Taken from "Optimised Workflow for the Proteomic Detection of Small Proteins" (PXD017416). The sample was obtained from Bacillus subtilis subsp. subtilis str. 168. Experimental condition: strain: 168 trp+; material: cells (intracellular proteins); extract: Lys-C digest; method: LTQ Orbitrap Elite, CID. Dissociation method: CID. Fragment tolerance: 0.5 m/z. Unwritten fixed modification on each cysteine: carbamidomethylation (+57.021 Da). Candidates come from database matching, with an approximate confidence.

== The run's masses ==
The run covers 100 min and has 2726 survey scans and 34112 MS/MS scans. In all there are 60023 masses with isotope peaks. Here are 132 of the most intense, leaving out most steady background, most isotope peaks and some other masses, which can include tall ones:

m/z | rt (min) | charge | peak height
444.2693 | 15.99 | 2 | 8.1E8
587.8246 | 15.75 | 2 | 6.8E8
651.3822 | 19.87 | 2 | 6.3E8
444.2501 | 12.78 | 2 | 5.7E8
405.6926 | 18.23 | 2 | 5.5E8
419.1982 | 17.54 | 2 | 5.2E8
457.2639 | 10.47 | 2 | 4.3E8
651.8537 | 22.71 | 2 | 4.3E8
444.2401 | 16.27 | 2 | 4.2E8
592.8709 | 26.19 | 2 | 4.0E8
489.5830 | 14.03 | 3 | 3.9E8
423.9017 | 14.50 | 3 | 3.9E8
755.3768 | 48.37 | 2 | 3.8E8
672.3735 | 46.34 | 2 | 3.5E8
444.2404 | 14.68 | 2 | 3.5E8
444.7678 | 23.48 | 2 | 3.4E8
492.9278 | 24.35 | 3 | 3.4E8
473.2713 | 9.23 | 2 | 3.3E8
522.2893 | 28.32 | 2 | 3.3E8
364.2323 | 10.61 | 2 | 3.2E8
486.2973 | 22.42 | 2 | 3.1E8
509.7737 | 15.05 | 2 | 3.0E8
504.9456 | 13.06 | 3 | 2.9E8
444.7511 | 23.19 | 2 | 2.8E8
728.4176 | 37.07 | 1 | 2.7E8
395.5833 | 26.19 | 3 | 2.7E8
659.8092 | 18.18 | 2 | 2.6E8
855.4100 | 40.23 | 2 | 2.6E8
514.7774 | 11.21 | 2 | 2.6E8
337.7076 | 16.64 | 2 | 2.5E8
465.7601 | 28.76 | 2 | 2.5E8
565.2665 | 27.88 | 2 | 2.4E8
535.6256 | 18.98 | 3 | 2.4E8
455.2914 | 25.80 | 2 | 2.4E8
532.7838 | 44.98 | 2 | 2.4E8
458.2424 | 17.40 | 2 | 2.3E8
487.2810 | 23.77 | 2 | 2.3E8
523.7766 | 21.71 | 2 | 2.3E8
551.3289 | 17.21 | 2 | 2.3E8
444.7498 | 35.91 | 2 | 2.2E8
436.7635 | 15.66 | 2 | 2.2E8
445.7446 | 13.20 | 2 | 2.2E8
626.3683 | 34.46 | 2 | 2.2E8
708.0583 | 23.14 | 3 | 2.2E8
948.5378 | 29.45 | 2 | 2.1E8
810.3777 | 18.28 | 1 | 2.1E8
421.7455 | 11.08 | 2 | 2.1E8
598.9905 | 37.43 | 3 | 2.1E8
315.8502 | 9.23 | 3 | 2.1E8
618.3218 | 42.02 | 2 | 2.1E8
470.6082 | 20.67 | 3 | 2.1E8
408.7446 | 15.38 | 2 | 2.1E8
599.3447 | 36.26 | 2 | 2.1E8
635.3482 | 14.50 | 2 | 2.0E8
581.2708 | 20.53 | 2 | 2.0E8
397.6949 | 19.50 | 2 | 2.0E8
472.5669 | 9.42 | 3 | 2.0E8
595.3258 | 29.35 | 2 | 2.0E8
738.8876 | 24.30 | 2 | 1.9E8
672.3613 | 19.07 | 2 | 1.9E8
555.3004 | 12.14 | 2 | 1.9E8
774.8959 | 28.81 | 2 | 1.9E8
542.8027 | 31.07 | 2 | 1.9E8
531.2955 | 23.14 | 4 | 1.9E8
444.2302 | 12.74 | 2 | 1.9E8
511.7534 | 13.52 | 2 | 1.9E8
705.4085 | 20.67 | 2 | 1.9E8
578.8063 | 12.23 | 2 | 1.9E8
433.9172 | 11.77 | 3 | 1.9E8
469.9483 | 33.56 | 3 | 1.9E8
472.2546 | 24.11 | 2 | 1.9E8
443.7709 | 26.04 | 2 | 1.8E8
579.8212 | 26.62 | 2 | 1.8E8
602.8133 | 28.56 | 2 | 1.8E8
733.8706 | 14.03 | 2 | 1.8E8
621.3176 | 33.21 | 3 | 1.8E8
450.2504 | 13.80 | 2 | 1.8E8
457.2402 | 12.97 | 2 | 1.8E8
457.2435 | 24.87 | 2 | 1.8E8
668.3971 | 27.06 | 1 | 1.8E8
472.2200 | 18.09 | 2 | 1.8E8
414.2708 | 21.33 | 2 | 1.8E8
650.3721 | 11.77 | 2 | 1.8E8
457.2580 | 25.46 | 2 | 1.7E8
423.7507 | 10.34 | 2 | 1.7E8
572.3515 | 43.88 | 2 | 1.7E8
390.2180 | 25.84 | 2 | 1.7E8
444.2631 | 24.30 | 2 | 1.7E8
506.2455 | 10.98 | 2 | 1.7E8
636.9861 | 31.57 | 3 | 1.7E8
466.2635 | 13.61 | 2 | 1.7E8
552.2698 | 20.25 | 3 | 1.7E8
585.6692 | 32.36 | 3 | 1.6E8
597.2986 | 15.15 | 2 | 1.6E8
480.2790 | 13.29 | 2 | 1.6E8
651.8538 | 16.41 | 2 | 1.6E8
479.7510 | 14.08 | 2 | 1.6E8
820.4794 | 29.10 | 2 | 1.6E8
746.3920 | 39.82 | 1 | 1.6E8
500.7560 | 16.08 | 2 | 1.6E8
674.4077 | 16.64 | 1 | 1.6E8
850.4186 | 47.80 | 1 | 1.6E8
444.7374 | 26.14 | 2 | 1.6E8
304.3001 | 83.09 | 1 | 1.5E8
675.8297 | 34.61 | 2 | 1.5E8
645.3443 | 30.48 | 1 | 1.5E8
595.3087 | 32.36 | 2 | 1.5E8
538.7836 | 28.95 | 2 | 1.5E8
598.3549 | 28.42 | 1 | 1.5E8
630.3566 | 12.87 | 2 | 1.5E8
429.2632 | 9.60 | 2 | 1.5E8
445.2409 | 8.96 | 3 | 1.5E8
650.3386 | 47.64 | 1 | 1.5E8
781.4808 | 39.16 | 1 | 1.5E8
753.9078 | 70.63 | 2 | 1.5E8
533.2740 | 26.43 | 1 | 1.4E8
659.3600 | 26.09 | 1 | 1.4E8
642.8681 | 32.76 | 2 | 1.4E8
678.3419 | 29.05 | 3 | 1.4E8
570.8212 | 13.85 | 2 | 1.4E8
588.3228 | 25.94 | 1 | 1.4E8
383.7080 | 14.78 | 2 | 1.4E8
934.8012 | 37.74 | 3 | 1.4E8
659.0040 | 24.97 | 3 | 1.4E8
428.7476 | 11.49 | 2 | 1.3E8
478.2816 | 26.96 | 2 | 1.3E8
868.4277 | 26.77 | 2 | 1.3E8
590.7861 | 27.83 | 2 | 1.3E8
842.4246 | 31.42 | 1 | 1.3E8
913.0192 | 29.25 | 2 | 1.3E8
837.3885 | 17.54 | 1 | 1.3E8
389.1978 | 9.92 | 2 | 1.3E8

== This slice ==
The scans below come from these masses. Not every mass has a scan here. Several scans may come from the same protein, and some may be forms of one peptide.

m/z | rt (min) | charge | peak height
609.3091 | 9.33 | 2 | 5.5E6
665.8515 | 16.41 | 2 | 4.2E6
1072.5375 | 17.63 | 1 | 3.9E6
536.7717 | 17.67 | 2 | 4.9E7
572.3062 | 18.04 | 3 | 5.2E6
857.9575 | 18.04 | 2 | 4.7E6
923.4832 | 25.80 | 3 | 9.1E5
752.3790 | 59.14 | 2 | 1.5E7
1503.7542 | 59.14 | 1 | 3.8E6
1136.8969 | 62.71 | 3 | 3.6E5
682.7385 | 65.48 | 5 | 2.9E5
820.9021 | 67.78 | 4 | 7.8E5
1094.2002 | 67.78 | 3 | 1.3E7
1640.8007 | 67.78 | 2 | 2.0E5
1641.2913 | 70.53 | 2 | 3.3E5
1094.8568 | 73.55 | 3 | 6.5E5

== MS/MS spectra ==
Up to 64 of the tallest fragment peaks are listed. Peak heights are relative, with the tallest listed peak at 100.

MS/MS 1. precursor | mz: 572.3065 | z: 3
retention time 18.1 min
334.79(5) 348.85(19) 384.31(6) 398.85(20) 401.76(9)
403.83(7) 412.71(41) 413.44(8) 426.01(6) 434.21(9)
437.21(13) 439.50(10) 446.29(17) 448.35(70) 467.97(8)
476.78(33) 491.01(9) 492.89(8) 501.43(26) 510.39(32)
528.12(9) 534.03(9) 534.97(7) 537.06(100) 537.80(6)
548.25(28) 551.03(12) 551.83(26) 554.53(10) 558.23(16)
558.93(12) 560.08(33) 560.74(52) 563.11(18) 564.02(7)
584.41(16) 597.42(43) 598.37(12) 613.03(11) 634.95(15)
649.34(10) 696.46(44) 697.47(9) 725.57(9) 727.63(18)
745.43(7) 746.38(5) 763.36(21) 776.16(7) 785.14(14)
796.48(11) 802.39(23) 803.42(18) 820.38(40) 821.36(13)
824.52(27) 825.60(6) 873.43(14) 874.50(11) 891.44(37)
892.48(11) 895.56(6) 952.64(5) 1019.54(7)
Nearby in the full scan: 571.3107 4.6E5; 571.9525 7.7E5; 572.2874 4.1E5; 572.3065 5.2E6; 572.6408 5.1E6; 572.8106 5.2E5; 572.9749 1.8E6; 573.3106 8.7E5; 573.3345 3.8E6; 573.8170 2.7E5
Candidate: VRELVVQAGNTGTQDK (99%)
Peak identities:
348.85,b6++
412.71,b7++
446.29,y9++
448.35,b8++
467.97,b9-H2O++
476.78,b9++
510.39,y10++
534.03,b10++
548.25,y5
560.08,y11++
584.41,b11++
597.42,b5
598.37,b5 iso1
613.03,b12++
649.34,y6
696.46,b6
697.47,b6 iso1
727.63,b14++
745.43,y7-H2O
763.36,y7
785.14,b15++
796.48,a7
802.39,y8-H2O
820.38,y8
821.36,y8 iso1
824.52,b7
825.60,b7 iso1
873.43,y9-H2O
891.44,y9
892.48,y9 iso1
895.56,b8
952.64,b9
1019.54,y10

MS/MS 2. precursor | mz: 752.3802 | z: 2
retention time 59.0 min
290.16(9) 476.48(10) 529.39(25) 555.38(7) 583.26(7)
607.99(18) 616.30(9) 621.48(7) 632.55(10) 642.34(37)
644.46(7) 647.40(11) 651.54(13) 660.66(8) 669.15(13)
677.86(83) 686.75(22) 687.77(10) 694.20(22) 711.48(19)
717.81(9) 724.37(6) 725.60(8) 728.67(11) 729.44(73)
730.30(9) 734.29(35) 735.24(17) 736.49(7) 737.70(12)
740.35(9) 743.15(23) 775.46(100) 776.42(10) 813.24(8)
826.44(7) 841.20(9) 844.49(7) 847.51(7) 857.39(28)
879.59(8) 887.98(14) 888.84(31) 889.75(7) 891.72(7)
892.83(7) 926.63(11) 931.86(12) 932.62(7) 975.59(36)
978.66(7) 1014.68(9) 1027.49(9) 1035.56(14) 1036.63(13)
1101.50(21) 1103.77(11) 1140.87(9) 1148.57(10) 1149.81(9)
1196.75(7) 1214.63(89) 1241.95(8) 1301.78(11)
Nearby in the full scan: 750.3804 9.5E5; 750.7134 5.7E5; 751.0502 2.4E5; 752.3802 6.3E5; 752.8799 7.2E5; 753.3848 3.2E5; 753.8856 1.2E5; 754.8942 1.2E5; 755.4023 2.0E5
Candidate: ATDLQSIQDEISAL (99%)
Peak identities:
290.16,y3
529.39,b5
616.30,b6
647.40,y6
711.48,b7-H2O
729.44,b7
730.30,b7 iso1
775.46,y7
776.42,y7 iso1
857.39,b8
888.84,y8
889.75,y8 iso1
975.59,y9
1101.50,b10
1103.77,y10
1196.75,b11-H2O
1214.63,b11
1301.78,b12

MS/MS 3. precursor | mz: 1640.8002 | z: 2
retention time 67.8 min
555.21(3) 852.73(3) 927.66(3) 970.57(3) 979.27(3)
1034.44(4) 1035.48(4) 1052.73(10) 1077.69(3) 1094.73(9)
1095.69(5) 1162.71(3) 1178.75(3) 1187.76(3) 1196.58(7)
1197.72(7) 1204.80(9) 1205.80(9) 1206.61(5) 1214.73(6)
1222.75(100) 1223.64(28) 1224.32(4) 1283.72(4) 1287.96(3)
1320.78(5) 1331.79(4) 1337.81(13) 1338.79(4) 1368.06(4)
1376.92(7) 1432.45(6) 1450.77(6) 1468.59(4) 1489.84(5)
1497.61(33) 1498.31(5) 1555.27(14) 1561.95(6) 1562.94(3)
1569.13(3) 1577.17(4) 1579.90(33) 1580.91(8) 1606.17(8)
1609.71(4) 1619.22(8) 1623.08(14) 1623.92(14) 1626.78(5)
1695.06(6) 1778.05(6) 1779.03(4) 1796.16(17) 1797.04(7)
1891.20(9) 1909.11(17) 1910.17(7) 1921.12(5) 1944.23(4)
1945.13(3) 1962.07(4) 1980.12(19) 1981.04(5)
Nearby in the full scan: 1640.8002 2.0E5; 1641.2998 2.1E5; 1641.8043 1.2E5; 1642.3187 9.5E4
Candidate: ATDLQSIQDEISALTDEIDGISNRTEFNGK (90%)
Peak identities:
1052.73,y9
1197.72,b11-NH3
1204.80,y11-H2O
1205.80,y11-H2O iso1
1214.73,b11
1222.75,y11
1223.64,y11 iso1
1283.72,b12-H2O
1320.78,y12-NH3
1337.81,y12
1338.79,y12 iso1
1376.92,y25++
1450.77,y13
1497.61,y27++
1561.95,y14-H2O
1579.90,y14
1580.91,y14 iso1
1695.06,y15
1778.05,y16-H2O
1796.16,y16
1797.04,y16 iso1
1891.20,y17-H2O
1909.11,y17
1910.17,y17 iso1
1944.23,b18
1945.13,b18 iso1
1962.07,y18-H2O
1980.12,y18
1981.04,y18 iso1

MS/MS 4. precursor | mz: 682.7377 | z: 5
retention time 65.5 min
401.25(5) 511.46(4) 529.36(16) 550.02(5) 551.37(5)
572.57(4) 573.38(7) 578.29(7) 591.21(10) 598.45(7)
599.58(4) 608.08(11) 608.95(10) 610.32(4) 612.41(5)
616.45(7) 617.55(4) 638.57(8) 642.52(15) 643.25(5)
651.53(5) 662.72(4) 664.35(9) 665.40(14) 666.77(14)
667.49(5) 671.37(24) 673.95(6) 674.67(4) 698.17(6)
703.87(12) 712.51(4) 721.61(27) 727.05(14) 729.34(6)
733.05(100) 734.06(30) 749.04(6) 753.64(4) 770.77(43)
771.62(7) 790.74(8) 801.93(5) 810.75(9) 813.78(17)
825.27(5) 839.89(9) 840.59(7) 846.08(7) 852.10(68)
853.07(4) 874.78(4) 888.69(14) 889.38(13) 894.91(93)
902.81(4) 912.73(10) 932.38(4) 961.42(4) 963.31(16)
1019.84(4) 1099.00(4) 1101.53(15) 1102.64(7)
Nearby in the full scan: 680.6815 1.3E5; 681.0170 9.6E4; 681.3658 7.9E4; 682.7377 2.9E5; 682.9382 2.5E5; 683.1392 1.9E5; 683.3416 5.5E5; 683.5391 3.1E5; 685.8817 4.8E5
Relative to scan 2, the neutral mass is about 1905.91 Da heavier. The peaks in common include that scan's b5, b6, b7 and b10.
Candidate: ATDLQSIQDEISALTDEIDGISNRTEFN(deam)GKK (75%); or ATDLQSIQDEISALTDEIDGISN(deam)RTEFNGKK (15%); or ATDLQSIQDEISALTDEIDGISNR(cit)TEFNGKK (5%)
These differ only in where the modification sits.
Peak identities, taking the likeliest candidate:
401.25,b4
529.36,b5
591.21,y10++
616.45,b6
642.52,y17+++
703.87,y19+++
729.34,b7
733.05,y20+++
770.77,y21+++
813.78,y22+++
894.91,y24+++
912.73,y16++
1101.53,b10
1102.64,b10 iso1

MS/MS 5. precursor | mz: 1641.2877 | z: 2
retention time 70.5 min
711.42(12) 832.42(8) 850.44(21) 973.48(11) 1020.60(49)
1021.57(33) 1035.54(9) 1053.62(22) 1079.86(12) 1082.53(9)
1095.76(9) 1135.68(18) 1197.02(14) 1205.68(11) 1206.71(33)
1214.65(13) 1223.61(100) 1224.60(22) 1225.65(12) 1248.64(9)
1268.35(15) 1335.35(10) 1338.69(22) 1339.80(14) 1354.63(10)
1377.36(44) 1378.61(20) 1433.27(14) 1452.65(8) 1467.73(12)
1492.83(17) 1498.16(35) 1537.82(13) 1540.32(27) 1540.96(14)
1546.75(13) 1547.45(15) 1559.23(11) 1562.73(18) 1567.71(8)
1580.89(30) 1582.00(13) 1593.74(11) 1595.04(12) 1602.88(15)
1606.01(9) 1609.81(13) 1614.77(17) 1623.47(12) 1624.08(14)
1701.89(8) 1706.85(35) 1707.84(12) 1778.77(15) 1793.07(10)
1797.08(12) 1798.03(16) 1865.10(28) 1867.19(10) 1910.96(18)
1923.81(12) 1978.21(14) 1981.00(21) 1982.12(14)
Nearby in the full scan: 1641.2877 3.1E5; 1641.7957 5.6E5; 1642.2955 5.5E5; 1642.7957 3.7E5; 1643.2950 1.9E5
Candidate: ATDLQSIQDEISALTDEIDGISNRTEFN(deam)GK (75%); or ATDLQSIQDEISALTDEIDGISN(deam)RTEFNGK (15%); or anything else (10%)
These differ only in where the modification sits.
Peak identities, taking the likeliest candidate:
711.42,b7-H2O
1035.54,y9-H2O
1053.62,y9
1205.68,y11-H2O
1206.71,y11-NH3
1214.65,b11
1223.61,y11
1224.60,y11 iso1
1338.69,y12
1339.80,y12 iso1
1354.63,b13-H2O
1377.36,y25++
1467.73,b14-H2O
1498.16,y27++
1580.89,y14
1582.00,y14 iso1
1606.01,y29++
1701.89,b16
1981.00,y18
1982.12,y18 iso1

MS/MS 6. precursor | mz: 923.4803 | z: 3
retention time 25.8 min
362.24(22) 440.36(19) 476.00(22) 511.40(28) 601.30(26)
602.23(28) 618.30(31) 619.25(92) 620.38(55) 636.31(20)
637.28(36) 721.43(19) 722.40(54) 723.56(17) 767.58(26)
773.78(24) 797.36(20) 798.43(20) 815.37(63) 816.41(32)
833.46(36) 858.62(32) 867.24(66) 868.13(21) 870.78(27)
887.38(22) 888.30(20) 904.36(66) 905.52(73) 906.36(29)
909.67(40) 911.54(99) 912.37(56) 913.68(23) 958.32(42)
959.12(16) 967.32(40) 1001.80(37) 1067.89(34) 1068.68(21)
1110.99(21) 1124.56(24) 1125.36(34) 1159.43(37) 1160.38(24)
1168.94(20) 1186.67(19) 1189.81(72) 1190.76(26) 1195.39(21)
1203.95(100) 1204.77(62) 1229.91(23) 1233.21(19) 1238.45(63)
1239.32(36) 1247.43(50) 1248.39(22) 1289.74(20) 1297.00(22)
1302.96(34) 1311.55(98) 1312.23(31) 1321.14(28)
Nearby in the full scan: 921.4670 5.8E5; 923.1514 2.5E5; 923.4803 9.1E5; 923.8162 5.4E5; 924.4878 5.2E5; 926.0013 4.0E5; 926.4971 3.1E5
Candidate: MRINHNIAALNTLN(deam)RLSSNNSASQK (15%); or MRINHN(deam)IAALNTLNRLSSNNSASQK (15%); or MRINHNIAALNTLNRLSSNN(deam)SASQK (15%); or MRINHNIAALNTLNRLSSN(deam)NSASQK (10%); or anything else (45%)
These differ only in where the modification sits.
Peak identities, taking the likeliest candidate:
362.24,y3
440.36,b7++
476.00,b8++
511.40,b9++
967.32,b17++
1067.89,b19++
1125.36,b20++
1168.94,b21++
1195.39,b22-H2O++
1203.95,b22++
1311.55,b24++

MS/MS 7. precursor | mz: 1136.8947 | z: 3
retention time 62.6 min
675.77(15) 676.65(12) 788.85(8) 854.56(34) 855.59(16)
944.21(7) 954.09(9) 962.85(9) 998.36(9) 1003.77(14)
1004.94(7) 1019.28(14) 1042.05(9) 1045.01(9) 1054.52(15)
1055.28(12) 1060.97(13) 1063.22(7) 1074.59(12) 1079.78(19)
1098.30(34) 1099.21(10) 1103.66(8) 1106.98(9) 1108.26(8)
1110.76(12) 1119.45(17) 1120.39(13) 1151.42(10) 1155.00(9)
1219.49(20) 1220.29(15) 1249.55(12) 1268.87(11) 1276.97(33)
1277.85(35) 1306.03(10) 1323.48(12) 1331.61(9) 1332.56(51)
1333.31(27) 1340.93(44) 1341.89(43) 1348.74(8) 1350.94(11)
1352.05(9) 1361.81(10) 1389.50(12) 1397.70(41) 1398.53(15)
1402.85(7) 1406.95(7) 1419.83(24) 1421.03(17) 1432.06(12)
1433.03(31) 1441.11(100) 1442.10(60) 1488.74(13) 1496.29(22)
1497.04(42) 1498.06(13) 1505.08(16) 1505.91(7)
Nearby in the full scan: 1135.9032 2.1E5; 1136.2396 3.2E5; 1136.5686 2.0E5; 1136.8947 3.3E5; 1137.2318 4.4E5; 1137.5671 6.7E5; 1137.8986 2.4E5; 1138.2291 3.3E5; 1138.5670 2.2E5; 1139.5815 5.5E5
Candidate: ATDLQSIQDEISALTDEIDGISNRTEFNGKK (90%)
Peak identities:
854.56,y15++
962.85,y17++
1003.77,y27+++
1019.28,y18++
1054.52,y19++
1079.78,y29+++
1098.30,y20++
1155.00,y21++
1219.49,y22++
1276.97,y23++
1340.93,y24++
1441.11,y26++
1505.08,y27++

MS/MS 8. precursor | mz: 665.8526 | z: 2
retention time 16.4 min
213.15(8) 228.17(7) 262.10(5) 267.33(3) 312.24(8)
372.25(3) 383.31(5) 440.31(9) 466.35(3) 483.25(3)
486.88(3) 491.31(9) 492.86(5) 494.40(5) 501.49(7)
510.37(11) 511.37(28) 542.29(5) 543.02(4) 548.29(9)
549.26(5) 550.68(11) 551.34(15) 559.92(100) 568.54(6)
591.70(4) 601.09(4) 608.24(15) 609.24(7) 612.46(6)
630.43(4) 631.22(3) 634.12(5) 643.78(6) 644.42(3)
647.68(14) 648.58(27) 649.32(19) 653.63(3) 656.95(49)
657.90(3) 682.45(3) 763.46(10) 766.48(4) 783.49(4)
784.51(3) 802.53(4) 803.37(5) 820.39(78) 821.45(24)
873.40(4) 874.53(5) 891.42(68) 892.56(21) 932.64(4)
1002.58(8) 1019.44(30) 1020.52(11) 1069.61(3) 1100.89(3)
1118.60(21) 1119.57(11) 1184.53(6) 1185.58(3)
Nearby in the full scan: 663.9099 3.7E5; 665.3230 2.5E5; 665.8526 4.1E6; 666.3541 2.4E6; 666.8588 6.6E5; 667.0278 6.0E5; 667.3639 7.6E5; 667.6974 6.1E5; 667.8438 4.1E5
Compared with scan 1, this peptide measures about 384.21 Da lighter. Shared peaks include scan 1's y5, y6, y7, y8, y9, y10, y10++ and y11++. Shifted by that mass: scan 1's b5 to 213.15 (b2 here), b6 to 312.24 (b3 here), b7 to 440.31 (b4 here), b8 to 511.37 (b5 here).
Candidate: LVVQAGNTGTQDK (99%)
Peak identities:
213.15,b2
262.10,y2
312.24,b3
372.25,y3-H2O
440.31,b4
483.25,a5
491.31,y4
494.40,b5-NH3
510.37,y10++
511.37,b5
548.29,y5
551.34,b6-NH3
559.92,y11++
649.32,y6
656.95,parent-H2O++
682.45,b7
763.46,y7
766.48,b8-NH3
783.49,b8
803.37,y8-NH3
820.39,y8
821.45,y8 iso1
873.40,y9-H2O
891.42,y9
892.56,y9 iso1
1019.44,y10
1020.52,y10 iso1
1069.61,b11
1118.60,y11
1119.57,y11 iso1
1184.53,b12
1185.58,b12 iso1

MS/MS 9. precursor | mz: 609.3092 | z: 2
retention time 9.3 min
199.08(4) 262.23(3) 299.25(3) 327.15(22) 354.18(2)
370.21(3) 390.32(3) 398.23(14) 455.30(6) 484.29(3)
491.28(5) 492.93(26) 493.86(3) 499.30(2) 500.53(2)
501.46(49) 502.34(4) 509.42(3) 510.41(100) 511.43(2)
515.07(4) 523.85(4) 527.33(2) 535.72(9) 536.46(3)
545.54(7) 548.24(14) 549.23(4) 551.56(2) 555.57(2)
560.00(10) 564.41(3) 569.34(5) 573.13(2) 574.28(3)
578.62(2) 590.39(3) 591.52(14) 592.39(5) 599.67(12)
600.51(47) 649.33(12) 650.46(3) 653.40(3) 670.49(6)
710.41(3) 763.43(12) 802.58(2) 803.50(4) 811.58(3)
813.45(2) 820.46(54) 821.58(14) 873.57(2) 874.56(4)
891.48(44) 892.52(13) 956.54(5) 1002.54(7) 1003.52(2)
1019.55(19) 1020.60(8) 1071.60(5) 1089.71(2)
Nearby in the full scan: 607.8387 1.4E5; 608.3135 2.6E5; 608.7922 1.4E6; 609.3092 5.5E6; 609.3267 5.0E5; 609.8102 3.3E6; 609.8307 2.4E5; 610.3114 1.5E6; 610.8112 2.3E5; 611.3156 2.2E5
Compared with scan 8, this peptide measures about 113.09 Da lighter. The peaks in common include scan 8's y5, y6, y7, y8, y9, y10, y10++ and y11++. Moved by the same mass: scan 8's b4 to 327.15 (b3 here), b5 to 398.23 (b4 here), b7 to 569.34 (b6 here), b8 to 670.49 (b7 here), b11 to 956.54 (b10 here).
Candidate: VVQAGNTGTQDK (99%)
Peak identities:
262.23,y2
299.25,a3
327.15,b3
370.21,a4
390.32,y3
398.23,b4
455.30,b5
491.28,y4
501.46,y10-H2O++
510.41,y10++
548.24,y5
549.23,y5 iso1
560.00,y11++
569.34,b6
600.51,parent-H2O++
649.33,y6
650.46,y6 iso1
653.40,b7-NH3
670.49,b7
710.41,b8-NH3
763.43,y7
803.50,y8-NH3
820.46,y8
821.58,y8 iso1
891.48,y9
892.52,y9 iso1
956.54,b10
1002.54,y10-NH3
1003.52,y10-NH3 iso1
1019.55,y10
1020.60,y10 iso1
1071.60,b11

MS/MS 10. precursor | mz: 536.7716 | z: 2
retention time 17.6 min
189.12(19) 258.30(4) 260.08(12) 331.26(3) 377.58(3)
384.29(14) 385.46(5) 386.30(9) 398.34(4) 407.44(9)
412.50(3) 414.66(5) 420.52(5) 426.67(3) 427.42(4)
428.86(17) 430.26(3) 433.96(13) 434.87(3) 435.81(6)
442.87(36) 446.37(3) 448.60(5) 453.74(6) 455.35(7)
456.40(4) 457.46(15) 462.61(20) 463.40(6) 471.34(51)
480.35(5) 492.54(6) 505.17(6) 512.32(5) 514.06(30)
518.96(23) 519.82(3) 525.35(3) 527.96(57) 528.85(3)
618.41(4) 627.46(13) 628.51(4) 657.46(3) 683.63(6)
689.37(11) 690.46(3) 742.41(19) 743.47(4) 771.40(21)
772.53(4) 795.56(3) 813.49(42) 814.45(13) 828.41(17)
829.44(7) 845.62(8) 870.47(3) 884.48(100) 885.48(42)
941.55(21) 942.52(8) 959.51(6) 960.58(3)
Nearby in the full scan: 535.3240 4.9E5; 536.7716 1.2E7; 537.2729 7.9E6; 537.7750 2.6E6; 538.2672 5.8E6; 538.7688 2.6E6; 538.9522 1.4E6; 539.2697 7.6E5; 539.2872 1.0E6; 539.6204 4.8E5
Candidate: INRAGDDAAGL (99%)
Peak identities:
189.12,y2
260.08,y3
331.26,y4
384.29,b3
385.46,b3 iso1
407.44,b8++
427.42,a4
442.87,b9++
446.37,y5
455.35,b4
471.34,b10++ or y10-H2O++
480.35,y10++
512.32,b5
527.96,parent-H2O++
618.41,y7
627.46,b6
628.51,b6 iso1
689.37,y8
690.46,y8 iso1
742.41,b7
743.47,b7 iso1
813.49,b8
814.45,b8 iso1
828.41,y9-NH3
829.44,y9-NH3 iso1
845.62,y9
884.48,b9
885.48,b9 iso1
941.55,b10
959.51,y10
960.58,y10 iso1

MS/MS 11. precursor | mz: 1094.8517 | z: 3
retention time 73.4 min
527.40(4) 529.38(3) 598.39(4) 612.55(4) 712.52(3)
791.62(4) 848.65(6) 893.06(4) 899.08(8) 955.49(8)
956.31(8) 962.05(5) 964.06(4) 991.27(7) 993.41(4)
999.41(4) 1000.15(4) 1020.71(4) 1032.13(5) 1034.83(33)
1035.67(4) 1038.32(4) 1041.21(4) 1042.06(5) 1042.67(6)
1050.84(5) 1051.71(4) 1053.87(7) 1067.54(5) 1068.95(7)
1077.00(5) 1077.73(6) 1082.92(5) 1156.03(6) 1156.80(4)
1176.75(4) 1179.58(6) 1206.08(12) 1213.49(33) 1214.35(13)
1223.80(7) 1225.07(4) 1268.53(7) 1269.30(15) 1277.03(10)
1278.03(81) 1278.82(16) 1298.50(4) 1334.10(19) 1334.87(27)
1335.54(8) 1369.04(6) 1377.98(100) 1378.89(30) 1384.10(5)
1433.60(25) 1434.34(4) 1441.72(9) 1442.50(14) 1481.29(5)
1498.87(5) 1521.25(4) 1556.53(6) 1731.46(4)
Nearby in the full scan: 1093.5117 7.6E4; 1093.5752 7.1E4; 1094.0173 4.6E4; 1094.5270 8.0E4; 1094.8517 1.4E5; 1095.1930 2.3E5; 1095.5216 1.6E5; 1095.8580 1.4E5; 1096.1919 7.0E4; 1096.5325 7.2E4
Candidate: ATDLQSIQDEISALTDEIDGISN(deam)RTEFN(deam)GK (25%); or ATDLQSIQ(deam)DEISALTDEIDGISNRTEFN(deam)GK (10%); or anything else (65%)
These differ only in where the modification sits.
Peak identities, taking the likeliest candidate:
529.38,b5
899.08,y16++
955.49,b9-NH3 or y26-H2O+++
1034.83,y19++
1156.03,y21++
1213.49,y22++
1278.03,y23++
1334.10,y24++
1377.98,y25++
1441.72,y26++

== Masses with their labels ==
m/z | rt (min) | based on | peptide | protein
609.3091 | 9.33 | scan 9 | VVQAGNTGTQDK | hag
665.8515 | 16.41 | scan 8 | LVVQAGNTGTQDK | hag
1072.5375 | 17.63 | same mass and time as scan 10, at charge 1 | INRAGDDAAGL | hag
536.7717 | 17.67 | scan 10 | INRAGDDAAGL | hag
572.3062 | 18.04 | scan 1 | VRELVVQAGNTGTQDK | hag
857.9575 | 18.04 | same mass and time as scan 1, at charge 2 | VRELVVQAGNTGTQDK | hag
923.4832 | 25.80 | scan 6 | MRINHNIAALNTLN(deam)RLSSNNSASQK (only a guess) | hag, if the peptide is right
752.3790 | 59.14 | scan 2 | ATDLQSIQDEISAL | hag
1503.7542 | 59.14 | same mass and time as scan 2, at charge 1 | ATDLQSIQDEISAL | hag
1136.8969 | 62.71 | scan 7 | ATDLQSIQDEISALTDEIDGISNRTEFNGKK | hag
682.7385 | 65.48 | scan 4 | ATDLQSIQDEISALTDEIDGISNRTEFN(deam)GKK (site uncertain) | hag
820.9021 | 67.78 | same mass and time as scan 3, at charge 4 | ATDLQSIQDEISALTDEIDGISNRTEFNGK | hag
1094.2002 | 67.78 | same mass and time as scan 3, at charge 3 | ATDLQSIQDEISALTDEIDGISNRTEFNGK | hag
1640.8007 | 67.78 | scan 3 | ATDLQSIQDEISALTDEIDGISNRTEFNGK | hag
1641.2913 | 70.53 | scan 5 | ATDLQSIQDEISALTDEIDGISNRTEFN(deam)GK (site uncertain) | hag
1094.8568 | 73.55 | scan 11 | ATDLQSIQDEISALTDEIDGISN(deam)RTEFN(deam)GK (only a guess) | hag, if the peptide is right

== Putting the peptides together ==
- Scans 1, 2, 3, 4, 5, 7, 8, 9 and 10: 7 peptides of Flagellin (hag, P02968). These scans cover residues 36-46 and 90-136 of its 304 residues. Scans 6 and 11 may belong here too.